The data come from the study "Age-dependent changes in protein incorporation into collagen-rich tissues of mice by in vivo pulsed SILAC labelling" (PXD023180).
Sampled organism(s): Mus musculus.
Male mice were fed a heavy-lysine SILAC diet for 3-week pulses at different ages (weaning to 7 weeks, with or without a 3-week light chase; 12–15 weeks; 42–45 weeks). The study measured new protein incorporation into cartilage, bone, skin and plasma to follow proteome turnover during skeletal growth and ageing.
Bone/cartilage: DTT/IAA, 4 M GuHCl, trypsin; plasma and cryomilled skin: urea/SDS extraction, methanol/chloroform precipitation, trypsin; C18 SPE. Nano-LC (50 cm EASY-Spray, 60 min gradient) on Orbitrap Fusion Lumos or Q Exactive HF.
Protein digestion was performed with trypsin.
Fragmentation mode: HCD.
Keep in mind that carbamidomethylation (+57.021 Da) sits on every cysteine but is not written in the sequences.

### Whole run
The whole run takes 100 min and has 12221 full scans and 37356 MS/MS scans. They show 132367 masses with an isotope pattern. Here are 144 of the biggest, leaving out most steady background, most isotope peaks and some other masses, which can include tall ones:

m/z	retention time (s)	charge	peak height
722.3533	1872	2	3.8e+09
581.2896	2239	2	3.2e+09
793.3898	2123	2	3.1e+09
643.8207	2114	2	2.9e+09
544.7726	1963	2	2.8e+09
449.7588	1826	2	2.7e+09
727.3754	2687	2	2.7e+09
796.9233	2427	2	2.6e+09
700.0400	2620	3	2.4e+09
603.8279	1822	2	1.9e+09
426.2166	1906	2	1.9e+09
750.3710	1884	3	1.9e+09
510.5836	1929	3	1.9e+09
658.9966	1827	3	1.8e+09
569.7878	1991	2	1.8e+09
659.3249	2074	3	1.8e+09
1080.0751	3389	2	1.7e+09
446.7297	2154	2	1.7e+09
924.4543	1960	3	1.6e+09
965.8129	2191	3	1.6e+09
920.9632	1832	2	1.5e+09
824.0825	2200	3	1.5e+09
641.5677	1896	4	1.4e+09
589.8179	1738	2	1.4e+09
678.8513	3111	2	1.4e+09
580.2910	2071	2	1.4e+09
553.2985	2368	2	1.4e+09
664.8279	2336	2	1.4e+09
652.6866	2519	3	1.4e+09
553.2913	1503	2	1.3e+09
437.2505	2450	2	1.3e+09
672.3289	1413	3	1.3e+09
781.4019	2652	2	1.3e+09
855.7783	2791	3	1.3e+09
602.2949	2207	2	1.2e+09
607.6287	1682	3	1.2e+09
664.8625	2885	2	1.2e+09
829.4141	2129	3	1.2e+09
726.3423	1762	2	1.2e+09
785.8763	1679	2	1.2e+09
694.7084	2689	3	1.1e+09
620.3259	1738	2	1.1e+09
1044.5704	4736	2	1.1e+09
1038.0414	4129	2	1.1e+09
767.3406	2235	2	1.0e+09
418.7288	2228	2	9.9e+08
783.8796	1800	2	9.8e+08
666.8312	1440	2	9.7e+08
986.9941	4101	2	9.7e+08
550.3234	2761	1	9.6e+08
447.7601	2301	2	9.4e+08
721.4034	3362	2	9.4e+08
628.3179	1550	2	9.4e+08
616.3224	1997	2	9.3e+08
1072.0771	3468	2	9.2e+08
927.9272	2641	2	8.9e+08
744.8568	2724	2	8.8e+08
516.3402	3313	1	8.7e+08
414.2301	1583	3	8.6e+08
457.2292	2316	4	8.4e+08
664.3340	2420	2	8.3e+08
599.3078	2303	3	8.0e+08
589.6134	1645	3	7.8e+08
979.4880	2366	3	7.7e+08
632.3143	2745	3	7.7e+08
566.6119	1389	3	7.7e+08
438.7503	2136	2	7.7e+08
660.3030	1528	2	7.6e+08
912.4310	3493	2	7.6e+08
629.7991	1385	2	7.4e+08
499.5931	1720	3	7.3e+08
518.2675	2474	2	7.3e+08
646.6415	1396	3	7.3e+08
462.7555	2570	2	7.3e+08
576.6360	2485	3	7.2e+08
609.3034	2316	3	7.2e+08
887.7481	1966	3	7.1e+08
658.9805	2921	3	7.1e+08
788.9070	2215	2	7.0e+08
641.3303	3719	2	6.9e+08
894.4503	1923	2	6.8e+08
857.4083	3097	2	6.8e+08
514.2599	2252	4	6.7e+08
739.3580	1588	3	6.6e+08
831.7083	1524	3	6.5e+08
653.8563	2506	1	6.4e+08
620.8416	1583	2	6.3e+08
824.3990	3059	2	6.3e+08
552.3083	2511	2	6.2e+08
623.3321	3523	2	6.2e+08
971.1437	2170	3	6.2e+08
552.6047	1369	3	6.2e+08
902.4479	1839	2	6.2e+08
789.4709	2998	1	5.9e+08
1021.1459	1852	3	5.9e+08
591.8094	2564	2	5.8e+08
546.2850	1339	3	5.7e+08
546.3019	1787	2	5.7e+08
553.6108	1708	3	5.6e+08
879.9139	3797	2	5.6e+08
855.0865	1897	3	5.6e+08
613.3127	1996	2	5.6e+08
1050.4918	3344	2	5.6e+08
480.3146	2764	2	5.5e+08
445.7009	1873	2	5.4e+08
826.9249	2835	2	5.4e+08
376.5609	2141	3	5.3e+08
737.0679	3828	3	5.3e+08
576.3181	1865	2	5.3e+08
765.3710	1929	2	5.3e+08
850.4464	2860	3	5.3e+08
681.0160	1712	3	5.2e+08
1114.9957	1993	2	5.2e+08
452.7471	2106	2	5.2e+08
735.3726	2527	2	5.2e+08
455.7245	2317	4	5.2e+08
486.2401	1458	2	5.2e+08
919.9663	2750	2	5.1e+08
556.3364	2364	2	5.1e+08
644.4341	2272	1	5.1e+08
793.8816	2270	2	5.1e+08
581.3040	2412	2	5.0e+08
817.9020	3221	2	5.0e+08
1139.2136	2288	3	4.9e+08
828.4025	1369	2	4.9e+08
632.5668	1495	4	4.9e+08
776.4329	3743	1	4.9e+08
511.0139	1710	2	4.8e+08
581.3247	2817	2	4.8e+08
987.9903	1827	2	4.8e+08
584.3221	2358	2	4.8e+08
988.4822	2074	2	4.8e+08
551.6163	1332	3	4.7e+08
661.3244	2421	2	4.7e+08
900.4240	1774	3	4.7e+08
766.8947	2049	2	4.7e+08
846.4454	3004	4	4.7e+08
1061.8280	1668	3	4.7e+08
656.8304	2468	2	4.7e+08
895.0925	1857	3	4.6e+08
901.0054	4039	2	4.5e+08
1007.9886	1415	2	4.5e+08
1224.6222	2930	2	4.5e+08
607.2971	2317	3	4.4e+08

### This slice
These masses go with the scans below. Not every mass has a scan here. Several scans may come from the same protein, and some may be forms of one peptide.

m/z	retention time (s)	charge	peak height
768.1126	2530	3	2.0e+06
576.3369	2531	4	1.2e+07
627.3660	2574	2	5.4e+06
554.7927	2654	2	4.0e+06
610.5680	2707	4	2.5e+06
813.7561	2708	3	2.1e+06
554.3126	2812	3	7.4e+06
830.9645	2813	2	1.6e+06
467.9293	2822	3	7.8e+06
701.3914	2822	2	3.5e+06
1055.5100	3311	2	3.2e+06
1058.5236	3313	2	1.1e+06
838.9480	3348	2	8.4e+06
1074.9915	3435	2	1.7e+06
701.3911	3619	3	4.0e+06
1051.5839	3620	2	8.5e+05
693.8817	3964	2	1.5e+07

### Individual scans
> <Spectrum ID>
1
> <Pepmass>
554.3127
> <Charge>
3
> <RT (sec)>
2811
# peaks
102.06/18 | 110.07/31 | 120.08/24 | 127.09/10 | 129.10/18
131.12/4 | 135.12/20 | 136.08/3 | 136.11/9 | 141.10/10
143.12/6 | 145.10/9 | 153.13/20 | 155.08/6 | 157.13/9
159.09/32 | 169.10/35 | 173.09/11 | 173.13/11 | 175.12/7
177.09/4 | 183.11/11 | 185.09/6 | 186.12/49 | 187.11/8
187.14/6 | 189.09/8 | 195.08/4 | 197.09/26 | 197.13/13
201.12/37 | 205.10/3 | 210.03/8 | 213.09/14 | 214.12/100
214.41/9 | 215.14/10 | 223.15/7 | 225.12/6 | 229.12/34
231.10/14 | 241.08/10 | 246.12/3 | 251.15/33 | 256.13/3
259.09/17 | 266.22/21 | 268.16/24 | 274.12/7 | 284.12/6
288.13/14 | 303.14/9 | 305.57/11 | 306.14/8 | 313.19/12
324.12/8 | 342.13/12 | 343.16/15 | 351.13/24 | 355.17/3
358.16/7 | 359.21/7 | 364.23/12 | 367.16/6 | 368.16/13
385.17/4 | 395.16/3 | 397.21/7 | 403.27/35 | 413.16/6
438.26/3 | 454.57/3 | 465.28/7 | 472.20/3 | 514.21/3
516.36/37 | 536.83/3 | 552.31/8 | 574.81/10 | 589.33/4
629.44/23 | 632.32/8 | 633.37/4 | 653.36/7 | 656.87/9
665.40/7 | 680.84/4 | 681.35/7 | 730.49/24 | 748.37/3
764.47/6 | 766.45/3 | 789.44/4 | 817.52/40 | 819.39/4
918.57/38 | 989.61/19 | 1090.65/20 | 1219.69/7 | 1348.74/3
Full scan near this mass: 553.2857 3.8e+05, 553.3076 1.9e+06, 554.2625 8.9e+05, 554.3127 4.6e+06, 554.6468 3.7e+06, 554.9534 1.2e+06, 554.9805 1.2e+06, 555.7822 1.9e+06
Rank 1: VNVEETATSTILHIK(+6), 99%
Protein: Titin (Ttn, A2ASS6)
Annotation:
102.06: imm(E)
110.07: imm(H)
135.12: y1-H2O
136.11: y1-NH3
153.13: y1
186.12: a2
197.09: b2-NH3
214.12: b2
266.22: y2
313.19: b3
343.16: int NVE
358.16: int VEE
364.23: int ILH
403.27: y3
465.28: int TILH
472.20: int NVEE
516.36: y4
536.83: y10-H2O²⁺
629.44: y5
730.49: y6
817.52: y7
918.57: y8
989.61: y9
1090.65: y10
1219.69: y11
1348.74: y12

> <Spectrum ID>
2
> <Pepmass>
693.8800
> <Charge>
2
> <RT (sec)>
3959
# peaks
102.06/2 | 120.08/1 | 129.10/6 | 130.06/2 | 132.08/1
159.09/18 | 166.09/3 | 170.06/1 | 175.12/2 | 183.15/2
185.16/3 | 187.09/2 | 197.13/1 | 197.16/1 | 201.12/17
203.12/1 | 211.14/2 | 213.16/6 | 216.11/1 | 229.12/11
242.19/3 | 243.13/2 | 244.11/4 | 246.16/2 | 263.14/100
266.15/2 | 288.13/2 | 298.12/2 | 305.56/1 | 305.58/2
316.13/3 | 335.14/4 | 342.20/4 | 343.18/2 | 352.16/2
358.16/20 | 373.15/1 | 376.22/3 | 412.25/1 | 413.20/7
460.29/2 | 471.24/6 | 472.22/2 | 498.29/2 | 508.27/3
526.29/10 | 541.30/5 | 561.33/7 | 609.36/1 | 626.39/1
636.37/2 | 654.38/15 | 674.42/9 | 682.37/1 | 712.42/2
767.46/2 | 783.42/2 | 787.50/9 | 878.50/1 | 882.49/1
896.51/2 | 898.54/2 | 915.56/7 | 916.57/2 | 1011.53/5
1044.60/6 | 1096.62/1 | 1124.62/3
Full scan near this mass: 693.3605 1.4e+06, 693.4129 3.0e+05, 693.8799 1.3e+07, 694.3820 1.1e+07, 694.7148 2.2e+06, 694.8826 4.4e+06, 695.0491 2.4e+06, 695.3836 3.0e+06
Rank 1: DIEIKPSVELPF, 99%
Protein: Titin (Ttn, A2ASS6)
Annotation:
102.06: imm(E)
120.08: imm(F)
166.09: y1
183.15: int LP-CO
201.12: a2
211.14: int LP
229.12: b2
242.19: int IK
243.13: int IE
263.14: y2
342.20: int VEL
358.16: b3
376.22: y3
412.25: int KPSV
413.20: int PSVE
471.24: b4
526.29: int PSVEL
636.37: y11²⁺
783.42: b7
882.49: b8
1011.53: b9
1096.62: a10
1124.62: b10

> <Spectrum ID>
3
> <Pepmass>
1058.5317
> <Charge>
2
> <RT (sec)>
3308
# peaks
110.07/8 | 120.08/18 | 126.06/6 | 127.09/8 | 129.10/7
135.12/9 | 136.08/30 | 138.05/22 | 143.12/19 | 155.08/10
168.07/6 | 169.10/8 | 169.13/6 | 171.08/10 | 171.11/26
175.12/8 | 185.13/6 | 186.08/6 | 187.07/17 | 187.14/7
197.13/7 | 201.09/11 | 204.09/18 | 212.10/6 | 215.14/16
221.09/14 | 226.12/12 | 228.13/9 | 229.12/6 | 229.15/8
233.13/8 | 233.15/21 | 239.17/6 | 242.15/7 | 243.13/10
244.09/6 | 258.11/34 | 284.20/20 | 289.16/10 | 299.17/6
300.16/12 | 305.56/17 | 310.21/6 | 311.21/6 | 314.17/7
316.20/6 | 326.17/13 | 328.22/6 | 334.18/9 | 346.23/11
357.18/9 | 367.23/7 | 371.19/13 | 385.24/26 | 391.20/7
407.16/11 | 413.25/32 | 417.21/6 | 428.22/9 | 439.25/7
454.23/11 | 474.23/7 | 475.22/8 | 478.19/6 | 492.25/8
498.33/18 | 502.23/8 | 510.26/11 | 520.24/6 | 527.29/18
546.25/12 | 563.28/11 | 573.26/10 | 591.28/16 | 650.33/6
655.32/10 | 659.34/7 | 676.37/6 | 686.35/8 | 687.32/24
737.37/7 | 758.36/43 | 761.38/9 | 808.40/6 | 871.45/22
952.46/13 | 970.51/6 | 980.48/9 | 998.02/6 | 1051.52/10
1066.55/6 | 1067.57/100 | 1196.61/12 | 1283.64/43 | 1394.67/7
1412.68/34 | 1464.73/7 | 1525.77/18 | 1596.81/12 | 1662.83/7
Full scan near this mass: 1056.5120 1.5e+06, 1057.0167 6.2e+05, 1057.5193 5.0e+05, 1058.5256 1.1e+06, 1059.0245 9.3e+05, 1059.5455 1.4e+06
Rank 1: YGIGEALESEPVIACNPYK(+6), 90%
Protein: Titin (Ttn, A2ASS6)
Annotation:
135.12: y1-H2O
136.08: imm(Y)
221.09: b2
228.13: int GIG
258.11: int GEA
284.20: int VIA
299.17: y2-NH3
300.16: int IGE
310.21: int PVI
314.17: int EAL
316.20: y2
326.17: int EPV
334.18: b3
357.18: int GIGE
371.19: int IGEA
391.20: b4
413.25: y3
439.25: int EPVI
492.25: a5
502.23: b5-H2O
510.26: y4-NH3
520.24: b5
527.29: y4
563.28: a6
573.26: b6-H2O
591.28: b6
655.32: int PVIACN
686.35: b7-H2O
687.32: y5
758.36: y6
871.45: y7
970.51: y8
1067.57: y9
1196.61: y10
1283.64: y11
1394.67: y12-H2O
1412.68: y12
1525.77: y13
1596.81: y14

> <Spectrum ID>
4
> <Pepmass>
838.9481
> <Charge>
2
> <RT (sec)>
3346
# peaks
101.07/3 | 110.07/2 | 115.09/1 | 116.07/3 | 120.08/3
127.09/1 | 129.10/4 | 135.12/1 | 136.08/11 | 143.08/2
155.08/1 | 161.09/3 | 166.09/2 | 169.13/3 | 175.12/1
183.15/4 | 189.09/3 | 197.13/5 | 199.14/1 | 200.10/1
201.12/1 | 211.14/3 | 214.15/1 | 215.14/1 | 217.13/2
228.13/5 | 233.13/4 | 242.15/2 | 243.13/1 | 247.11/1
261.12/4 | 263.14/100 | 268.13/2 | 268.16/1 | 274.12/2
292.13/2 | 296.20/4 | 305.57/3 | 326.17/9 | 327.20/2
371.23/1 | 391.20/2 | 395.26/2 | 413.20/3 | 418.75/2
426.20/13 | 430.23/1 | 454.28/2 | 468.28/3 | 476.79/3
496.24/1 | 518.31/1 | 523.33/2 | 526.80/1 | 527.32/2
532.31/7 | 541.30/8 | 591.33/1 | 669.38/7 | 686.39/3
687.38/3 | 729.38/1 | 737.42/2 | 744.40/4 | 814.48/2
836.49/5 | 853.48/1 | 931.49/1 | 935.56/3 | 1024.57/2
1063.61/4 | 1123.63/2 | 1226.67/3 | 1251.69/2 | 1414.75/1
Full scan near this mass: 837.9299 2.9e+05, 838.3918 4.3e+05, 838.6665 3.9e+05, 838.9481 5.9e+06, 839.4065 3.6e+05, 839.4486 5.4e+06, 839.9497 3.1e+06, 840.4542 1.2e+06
Rank 1: STPLDSKPVVVQYPF, 99%
Protein: Titin (Ttn, A2ASS6)
Annotation:
101.07: imm(Q)
120.08: imm(F)
136.08: imm(Y)
161.09: a2
166.09: y1
169.13: int PV-CO
183.15: int PL-CO
189.09: b2
197.13: int PV
199.14: int VV
211.14: int PL
228.13: int VQ
233.13: int YP-CO
261.12: int YP
263.14: y2
268.13: b3-H2O
292.13: int QY
296.20: int PVV
326.17: int PLD
327.20: int VVQ
391.20: int VQY
395.26: int PVVV
413.20: int PLDS
426.20: y3
496.24: b5-H2O
523.33: int PVVVQ
541.30: int PLDSK
686.39: int PVVVQY
687.38: y12-H2O²⁺
729.38: b7
931.49: y8-NH3
1024.57: b10
1123.63: b11
1251.69: b12
1414.75: b13

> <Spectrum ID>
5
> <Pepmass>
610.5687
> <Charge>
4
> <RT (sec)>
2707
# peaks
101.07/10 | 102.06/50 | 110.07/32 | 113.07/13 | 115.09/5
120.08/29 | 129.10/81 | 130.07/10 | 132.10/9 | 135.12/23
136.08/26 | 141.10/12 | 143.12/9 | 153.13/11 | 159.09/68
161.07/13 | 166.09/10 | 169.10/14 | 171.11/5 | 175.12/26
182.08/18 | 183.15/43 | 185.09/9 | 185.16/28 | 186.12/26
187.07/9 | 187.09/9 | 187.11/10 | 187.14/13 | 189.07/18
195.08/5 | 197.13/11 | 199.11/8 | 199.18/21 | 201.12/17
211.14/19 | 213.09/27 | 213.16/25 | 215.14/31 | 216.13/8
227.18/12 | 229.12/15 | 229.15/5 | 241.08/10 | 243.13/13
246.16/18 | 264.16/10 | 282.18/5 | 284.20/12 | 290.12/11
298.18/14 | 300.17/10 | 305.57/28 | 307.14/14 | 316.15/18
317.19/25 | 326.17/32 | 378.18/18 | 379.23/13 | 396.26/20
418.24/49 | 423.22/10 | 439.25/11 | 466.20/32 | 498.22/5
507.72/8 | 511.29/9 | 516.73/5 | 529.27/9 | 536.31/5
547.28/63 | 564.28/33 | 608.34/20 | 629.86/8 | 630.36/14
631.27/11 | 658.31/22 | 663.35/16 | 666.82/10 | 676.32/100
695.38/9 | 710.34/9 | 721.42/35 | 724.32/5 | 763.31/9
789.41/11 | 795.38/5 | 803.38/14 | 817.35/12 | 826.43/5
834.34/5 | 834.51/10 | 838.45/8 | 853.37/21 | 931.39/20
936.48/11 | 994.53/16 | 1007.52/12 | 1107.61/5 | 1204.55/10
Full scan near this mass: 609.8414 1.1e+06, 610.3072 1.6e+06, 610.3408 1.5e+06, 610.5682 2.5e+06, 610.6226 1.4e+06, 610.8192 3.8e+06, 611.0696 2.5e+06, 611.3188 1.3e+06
Rank 1: GKPIPDIIWSKDGNELEETAAR, 99%
Protein: Titin (Ttn, A2ASS6)
Annotation:
102.06: imm(E)
159.09: imm(W)
169.10: b2-NH3
175.12: y1
186.12: b2
246.16: y2
300.17: y3-NH3
317.19: y3
326.17: int IPD
379.23: b4-NH3
396.26: b4
418.24: y4
423.22: int PIPD
439.25: int IPDI
529.27: y5-H2O
536.31: int PIPDI
547.28: y5
608.34: b6
658.31: y6-H2O
666.82: y12²⁺
676.32: y6
695.38: b13-H2O²⁺
710.34: y13²⁺
721.42: b7
789.41: y7
803.38: y14²⁺
834.51: b8
1107.61: b10
1204.55: y11

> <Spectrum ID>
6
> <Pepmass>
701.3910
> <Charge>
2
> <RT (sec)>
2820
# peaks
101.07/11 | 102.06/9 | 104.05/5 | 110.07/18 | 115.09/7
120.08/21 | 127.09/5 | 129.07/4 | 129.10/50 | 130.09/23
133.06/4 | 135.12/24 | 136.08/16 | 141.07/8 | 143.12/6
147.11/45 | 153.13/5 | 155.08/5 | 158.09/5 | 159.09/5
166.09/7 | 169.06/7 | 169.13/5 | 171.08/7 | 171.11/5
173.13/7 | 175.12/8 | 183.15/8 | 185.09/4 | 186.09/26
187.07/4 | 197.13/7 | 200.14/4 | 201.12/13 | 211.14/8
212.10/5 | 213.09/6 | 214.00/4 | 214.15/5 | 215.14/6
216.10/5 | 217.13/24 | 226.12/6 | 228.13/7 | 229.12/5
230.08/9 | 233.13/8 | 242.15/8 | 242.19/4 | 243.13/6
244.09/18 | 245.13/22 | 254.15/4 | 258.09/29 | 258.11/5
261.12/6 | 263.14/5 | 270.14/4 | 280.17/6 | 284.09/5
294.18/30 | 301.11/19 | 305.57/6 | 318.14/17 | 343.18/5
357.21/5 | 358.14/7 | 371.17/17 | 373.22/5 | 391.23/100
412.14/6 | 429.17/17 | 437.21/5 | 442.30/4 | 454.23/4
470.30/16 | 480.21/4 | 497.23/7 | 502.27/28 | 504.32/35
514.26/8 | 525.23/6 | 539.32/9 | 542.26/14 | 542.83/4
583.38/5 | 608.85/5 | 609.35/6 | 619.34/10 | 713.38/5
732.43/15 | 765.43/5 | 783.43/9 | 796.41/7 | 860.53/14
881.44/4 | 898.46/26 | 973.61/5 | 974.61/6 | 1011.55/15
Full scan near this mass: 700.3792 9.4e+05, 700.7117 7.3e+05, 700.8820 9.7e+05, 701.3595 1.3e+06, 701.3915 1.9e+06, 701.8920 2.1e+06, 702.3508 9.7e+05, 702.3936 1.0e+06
Rank 1: ANDQLKIDIPFK, 99%
Protein: Titin (Ttn, A2ASS6)
Annotation:
101.07: imm(Q)
120.08: imm(F)
129.10: y1-H2O
130.09: y1-NH3
147.11: y1
158.09: a2
169.06: b2-NH3
183.15: int IP-CO
186.09: b2
201.12: int ID-CO
211.14: int IP
214.15: int QL-CO
216.10: int DQ-CO
217.13: int PF-CO
229.12: int ID
230.08: int ND
242.15: int QL
242.19: int LK
244.09: int DQ
245.13: int PF
284.09: b3-NH3
294.18: y2
301.11: b3
357.21: int KID
358.14: int NDQ
373.22: y3-H2O
391.23: y3
412.14: b4-NH3
429.17: b4
470.30: int LKID
504.32: y4
514.26: a5
525.23: b5-NH3
542.26: b5
542.83: y9-NH3²⁺
608.85: y10²⁺
609.35: y10²⁺+i
619.34: y5
732.43: y6
765.43: b7-H2O
783.43: b7
860.53: y7
881.44: b8-NH3
898.46: b8
973.61: y8
974.61: y8+i
1011.55: b9

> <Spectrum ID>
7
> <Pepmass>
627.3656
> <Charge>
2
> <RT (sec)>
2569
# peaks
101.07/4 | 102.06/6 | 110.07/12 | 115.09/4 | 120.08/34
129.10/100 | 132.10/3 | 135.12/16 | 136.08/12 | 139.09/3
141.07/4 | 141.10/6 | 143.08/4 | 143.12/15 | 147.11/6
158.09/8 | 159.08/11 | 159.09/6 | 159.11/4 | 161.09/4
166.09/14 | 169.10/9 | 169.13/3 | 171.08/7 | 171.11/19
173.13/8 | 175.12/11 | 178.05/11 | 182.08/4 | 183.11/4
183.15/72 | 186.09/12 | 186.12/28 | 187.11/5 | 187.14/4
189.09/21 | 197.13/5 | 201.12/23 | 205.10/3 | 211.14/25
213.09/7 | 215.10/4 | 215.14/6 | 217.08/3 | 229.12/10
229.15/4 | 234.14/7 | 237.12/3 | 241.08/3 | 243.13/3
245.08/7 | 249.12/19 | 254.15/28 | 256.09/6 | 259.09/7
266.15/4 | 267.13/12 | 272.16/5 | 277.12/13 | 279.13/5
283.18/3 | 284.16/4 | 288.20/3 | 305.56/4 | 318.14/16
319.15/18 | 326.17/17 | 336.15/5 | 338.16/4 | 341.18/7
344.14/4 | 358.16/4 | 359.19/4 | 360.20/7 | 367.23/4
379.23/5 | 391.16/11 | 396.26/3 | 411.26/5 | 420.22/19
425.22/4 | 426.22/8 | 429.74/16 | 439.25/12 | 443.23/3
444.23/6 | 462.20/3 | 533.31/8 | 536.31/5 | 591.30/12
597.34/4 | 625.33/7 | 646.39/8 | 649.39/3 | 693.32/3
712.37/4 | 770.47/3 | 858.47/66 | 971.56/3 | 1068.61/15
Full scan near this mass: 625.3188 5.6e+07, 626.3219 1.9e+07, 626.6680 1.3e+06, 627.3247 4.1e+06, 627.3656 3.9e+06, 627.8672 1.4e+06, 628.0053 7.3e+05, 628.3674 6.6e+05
Rank 1: GKPIPDIIWSK, 99%
Protein: Titin (Ttn, A2ASS6)
Annotation:
129.10: y1-H2O
147.11: y1
159.09: imm(W)
169.10: b2-NH3
186.12: b2
234.14: y2
266.15: b3-NH3
283.18: b3
326.17: int IPD
379.23: b4-NH3
396.26: b4
420.22: y3
429.74: y7²⁺
439.25: int IPDI
533.31: y4
536.31: int PIPDI
625.33: int PDIIW
646.39: y5
649.39: int PIPDII
712.37: int PDIIWS
858.47: y7
971.56: y8
1068.61: y9

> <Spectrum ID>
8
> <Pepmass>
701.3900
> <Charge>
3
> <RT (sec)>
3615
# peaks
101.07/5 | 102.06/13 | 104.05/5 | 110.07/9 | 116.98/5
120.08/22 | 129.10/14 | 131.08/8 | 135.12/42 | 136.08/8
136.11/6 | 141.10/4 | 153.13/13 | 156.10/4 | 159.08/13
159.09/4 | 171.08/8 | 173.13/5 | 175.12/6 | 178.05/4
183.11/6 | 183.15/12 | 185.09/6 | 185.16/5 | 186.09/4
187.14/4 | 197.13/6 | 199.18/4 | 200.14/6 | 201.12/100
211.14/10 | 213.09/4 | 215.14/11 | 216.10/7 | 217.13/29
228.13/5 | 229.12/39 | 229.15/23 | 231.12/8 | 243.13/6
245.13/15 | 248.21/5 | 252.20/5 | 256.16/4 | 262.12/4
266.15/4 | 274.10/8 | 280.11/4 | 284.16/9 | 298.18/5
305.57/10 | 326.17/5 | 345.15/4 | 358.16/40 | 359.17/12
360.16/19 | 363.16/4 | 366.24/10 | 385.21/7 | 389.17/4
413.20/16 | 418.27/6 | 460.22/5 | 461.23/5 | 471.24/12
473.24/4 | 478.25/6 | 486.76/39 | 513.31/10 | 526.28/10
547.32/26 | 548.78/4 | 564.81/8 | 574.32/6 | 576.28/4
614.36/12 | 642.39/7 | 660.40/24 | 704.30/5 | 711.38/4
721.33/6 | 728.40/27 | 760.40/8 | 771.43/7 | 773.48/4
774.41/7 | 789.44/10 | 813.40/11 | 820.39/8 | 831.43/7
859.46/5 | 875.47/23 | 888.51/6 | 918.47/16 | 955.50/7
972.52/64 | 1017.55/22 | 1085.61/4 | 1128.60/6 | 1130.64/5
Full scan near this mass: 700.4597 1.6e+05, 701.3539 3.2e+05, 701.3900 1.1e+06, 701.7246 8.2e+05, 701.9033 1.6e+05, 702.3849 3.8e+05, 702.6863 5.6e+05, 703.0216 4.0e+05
Against scan 2, the neutral mass is about 715.40 Da heavier. The peaks in common include that scan's b2, b3 and b4.
Rank 1: DIEIK(+6)PSVELPFNTFNVK(+6), 99%
Protein: Titin (Ttn, A2ASS6)
Annotation:
102.06: imm(E)
120.08: imm(F)
135.12: y1-H2O
136.11: y1-NH3
153.13: y1
183.15: int LP-CO
185.09: int PS
201.12: a2
211.14: int LP
215.14: int IE-CO
216.10: int NT
217.13: int PF-CO
229.12: b2
243.13: int IE
245.13: int PF
248.21: int IK(+6)
252.20: y2
262.12: int FN
266.15: int PSV-H2O
284.16: int PSV
345.15: int FNT-H2O
358.16: b3
359.17: int PFN
363.16: int FNT
366.24: y3
413.20: int PSVE
418.27: int K(+6)PSV
460.22: int PFNT
471.24: b4
478.25: y8-NH3²⁺
486.76: y8²⁺
513.31: y4
526.28: int PSVEL
614.36: y5
711.38: y6-NH3
721.33: int PFNTFN
728.40: y6
771.43: b7-H2O
789.44: b7
875.47: y7
888.51: b8
955.50: y8-NH3
972.52: y8
1017.55: b9
1085.61: y9
1130.64: b10

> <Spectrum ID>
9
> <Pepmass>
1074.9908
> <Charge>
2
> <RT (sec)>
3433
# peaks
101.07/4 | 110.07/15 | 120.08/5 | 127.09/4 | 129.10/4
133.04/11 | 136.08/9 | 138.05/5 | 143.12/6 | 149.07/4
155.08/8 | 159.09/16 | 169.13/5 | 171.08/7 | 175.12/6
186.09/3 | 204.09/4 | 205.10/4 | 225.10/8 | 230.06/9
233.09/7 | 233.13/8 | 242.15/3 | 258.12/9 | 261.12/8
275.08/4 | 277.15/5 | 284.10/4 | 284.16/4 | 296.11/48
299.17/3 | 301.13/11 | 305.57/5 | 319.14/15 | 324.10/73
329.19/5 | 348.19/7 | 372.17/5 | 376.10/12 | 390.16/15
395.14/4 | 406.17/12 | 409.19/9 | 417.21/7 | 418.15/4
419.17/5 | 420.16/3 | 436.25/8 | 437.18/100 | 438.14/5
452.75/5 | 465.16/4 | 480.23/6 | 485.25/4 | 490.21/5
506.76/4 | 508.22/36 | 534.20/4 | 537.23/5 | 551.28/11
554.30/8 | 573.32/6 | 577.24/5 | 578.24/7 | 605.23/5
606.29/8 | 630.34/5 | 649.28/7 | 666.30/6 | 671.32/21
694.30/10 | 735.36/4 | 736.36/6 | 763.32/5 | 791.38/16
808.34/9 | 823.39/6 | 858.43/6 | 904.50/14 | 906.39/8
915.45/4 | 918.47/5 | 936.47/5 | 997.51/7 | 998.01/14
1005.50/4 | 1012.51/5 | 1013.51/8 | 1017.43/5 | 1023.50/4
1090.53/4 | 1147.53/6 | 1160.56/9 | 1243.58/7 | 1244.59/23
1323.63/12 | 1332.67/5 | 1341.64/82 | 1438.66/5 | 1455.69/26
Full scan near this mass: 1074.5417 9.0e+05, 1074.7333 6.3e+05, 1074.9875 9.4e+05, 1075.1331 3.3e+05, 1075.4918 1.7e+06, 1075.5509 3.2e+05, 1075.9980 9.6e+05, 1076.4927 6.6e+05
Rank 1: CYLAWNPPLQDGGASISHY, 99%
Protein: Titin (Ttn, A2ASS6)
Annotation:
101.07: imm(Q)
110.07: imm(H)
133.04: a1
136.08: imm(Y)
159.09: imm(W)
186.09: int GGA
225.10: int SH
242.15: int LQ
258.12: int AW
277.15: int YL
296.11: a2
301.13: y2-H2O
319.14: y2
324.10: b2
348.19: int YLA
372.17: int AWN
406.17: y3
409.19: a3
419.17: b3-H2O
436.25: int PPLQ
437.18: b3
480.23: a4
485.25: int LAWN
490.21: b4-H2O
508.22: b4
551.28: int PPLQD
606.29: y5
666.30: a5
671.32: y13²⁺
694.30: b5
808.34: b6
906.39: y9
1017.43: y10-NH3
1147.53: y11
1243.58: b10
1244.59: y12
1323.63: y13-H2O
1341.64: y13
1438.66: y14-NH3
1455.69: y14

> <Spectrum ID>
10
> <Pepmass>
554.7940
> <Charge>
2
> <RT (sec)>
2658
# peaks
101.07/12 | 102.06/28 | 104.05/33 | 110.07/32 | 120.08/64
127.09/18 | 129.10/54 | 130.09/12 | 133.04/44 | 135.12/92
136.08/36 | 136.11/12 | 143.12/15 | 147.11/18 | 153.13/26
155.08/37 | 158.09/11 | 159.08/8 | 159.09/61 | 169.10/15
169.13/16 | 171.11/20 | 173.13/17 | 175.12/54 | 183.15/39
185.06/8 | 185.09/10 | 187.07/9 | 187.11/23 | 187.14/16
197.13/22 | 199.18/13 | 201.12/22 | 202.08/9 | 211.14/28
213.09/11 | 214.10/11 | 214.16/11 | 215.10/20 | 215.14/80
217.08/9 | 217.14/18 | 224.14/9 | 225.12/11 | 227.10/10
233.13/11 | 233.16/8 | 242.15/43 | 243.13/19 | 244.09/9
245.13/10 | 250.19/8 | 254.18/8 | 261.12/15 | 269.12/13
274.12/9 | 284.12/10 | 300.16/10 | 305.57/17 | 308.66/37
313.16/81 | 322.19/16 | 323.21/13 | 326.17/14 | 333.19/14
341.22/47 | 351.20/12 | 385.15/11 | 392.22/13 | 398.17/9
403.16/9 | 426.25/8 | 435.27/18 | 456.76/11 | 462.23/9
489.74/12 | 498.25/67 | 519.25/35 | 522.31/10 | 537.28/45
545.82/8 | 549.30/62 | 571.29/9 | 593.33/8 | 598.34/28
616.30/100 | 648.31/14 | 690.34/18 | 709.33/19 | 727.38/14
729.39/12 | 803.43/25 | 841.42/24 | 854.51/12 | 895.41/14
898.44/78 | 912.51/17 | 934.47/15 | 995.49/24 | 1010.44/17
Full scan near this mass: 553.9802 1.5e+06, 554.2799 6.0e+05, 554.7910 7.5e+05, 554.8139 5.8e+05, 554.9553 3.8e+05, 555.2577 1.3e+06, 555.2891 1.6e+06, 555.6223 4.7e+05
Rank 1: LPGNEYIFR, 99%
Protein: Titin (Ttn, A2ASS6)
Annotation:
102.06: imm(E)
120.08: imm(F)
136.08: imm(Y)
158.09: y1-NH3
175.12: y1
183.15: a2
211.14: b2
269.12: int PGN
322.19: y2
398.17: int PGNE
435.27: y3
489.74: y8-NH3²⁺
498.25: y8²⁺
598.34: y4
727.38: y5
841.42: y6
898.44: y7
934.47: b8
995.49: y8

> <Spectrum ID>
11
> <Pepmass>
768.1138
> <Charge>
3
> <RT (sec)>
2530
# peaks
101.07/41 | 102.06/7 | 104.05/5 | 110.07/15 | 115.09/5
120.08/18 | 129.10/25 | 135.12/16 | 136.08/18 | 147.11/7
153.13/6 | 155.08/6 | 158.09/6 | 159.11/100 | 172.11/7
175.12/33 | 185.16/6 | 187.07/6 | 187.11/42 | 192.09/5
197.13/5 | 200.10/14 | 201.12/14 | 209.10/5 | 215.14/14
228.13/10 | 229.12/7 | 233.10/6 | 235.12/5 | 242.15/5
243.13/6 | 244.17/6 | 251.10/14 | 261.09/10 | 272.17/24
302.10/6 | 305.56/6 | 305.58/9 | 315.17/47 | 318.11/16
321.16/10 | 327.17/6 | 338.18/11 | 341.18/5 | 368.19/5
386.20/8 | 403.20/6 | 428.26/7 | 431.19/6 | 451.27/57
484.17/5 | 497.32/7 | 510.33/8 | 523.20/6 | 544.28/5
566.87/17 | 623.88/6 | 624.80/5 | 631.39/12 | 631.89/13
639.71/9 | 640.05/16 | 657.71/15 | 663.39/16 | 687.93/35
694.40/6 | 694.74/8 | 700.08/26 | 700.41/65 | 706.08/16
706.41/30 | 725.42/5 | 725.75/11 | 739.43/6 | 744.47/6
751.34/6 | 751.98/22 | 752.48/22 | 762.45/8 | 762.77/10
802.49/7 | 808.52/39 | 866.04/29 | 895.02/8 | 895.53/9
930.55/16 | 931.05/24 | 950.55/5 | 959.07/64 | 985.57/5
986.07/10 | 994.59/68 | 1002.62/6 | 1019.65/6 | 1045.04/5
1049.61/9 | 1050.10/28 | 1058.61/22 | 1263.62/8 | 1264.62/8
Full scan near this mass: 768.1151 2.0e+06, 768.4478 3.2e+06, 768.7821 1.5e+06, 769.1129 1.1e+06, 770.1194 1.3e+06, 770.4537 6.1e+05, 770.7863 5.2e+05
Rank 1: SVQAGEDLKIEIPVIGRPRPK, 99%
Protein: Titin (Ttn, A2ASS6)
Annotation:
101.07: imm(Q)
102.06: imm(E)
129.10: y1-H2O
147.11: y1
159.11: a2
172.11: int QA-CO
187.07: int GE
187.11: b2
197.13: int PV
200.10: int QA
201.12: int DL-CO
215.14: int IE-CO
228.13: int VQ
229.12: int DL
243.13: int IE
244.17: y2
302.10: int GED
315.17: b3
368.19: b4-H2O
386.20: b4
497.32: y4
510.33: y9²⁺
566.87: y10²⁺
631.39: y11²⁺
631.89: y11²⁺+i
663.39: y18³⁺
687.93: y12²⁺
706.08: y19³⁺
706.41: y19³⁺+i
751.98: y13²⁺
752.48: y13²⁺+i
808.52: y14²⁺
866.04: y15²⁺
930.55: y16²⁺
931.05: y16²⁺+i
950.55: y17-NH3²⁺
959.07: y17²⁺
985.57: y18-H2O²⁺
986.07: y18-NH3²⁺
994.59: y18²⁺
1002.62: y9-NH3
1019.65: y9
1049.61: y19-H2O²⁺
1050.10: y19-NH3²⁺
1058.61: y19²⁺

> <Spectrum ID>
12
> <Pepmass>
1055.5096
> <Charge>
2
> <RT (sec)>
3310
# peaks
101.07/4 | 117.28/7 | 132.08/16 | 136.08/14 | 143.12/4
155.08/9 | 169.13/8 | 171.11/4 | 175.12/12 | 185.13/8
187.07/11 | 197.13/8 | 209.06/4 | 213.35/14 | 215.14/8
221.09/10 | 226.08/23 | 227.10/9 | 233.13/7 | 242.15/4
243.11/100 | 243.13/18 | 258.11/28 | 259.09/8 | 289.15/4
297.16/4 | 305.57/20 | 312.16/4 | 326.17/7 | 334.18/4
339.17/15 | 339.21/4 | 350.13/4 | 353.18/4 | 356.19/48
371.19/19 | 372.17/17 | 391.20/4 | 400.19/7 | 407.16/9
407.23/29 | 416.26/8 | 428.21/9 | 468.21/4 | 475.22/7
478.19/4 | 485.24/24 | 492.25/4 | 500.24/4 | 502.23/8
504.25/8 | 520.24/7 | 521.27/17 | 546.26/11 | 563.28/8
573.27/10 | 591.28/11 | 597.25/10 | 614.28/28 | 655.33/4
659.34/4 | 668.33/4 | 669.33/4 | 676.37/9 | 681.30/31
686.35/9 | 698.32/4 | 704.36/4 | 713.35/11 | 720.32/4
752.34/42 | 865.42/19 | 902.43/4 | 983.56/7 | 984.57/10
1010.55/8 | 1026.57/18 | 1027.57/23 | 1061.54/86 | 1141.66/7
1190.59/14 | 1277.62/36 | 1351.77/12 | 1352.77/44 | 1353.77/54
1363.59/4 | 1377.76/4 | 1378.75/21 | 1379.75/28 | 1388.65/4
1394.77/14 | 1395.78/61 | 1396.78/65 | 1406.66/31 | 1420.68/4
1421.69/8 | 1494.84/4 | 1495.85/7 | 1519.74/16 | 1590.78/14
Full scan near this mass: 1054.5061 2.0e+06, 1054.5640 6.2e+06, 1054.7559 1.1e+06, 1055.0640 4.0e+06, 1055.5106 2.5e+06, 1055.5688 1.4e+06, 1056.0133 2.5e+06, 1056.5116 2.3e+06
Compared with scan 3, the neutral mass is about 6.04 Da lighter. Recurring here: scan 3's b2, b3, b4, b5 and b6. Shifted by that mass: that scan's y9 to 1061.54, y11 to 1277.62, y12 to 1406.66, y13 to 1519.74, y14 to 1590.78.
Rank 1: YGIGEALESEPVIACNPYK, 99%
Protein: Titin (Ttn, A2ASS6)
Annotation:
136.08: imm(Y)
221.09: b2
258.11: int GEA
326.17: int EPV
334.18: b3
371.19: int IGEA
391.20: b4
407.23: y3
492.25: a5
502.23: b5-H2O
504.25: y4-NH3
520.24: b5
521.27: y4
563.28: a6
573.27: b6-H2O
591.28: b6
655.33: int PVIACN
676.37: a7
681.30: y5
686.35: b7-H2O
704.36: b7
752.34: y6
865.42: y7
902.43: b9-H2O
1061.54: y9
1190.59: y10
1277.62: y11
1388.65: y12-H2O
1406.66: y12
1519.74: y13
1590.78: y14

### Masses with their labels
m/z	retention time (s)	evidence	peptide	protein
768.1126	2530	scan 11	SVQAGEDLKIEIPVIGRPRPK	Ttn
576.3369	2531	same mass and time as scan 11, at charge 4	SVQAGEDLKIEIPVIGRPRPK	Ttn
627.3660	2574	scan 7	GKPIPDIIWSK	Ttn
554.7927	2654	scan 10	LPGNEYIFR	Ttn
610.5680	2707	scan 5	GKPIPDIIWSKDGNELEETAAR	Ttn
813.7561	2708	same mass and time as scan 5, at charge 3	GKPIPDIIWSKDGNELEETAAR	Ttn
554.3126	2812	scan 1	VNVEETATSTILHIK(+6)	Ttn
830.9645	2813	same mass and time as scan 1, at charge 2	VNVEETATSTILHIK(+6)	Ttn
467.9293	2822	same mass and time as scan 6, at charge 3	ANDQLKIDIPFK	Ttn
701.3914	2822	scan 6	ANDQLKIDIPFK	Ttn
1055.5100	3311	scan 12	YGIGEALESEPVIACNPYK	Ttn
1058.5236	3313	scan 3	YGIGEALESEPVIACNPYK(+6)	Ttn
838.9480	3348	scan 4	STPLDSKPVVVQYPF	Ttn
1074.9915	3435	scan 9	CYLAWNPPLQDGGASISHY	Ttn
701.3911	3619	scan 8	DIEIK(+6)PSVELPFNTFNVK(+6)	Ttn
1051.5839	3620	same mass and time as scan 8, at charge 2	DIEIK(+6)PSVELPFNTFNVK(+6)	Ttn
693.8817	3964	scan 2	DIEIKPSVELPF	Ttn

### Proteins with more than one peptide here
- Scans 1, 2, 3, 4, 5, 6, 7, 8, 9, 10, 11 and 12: 11 peptides of Titin (Ttn, A2ASS6). These scans cover residues 26111-26131, 26147-26161, 26277-26291, 26522-26543, 26608-26626, 26656-26664, 26671-26689 and 27179-27208 of its 35213 residues.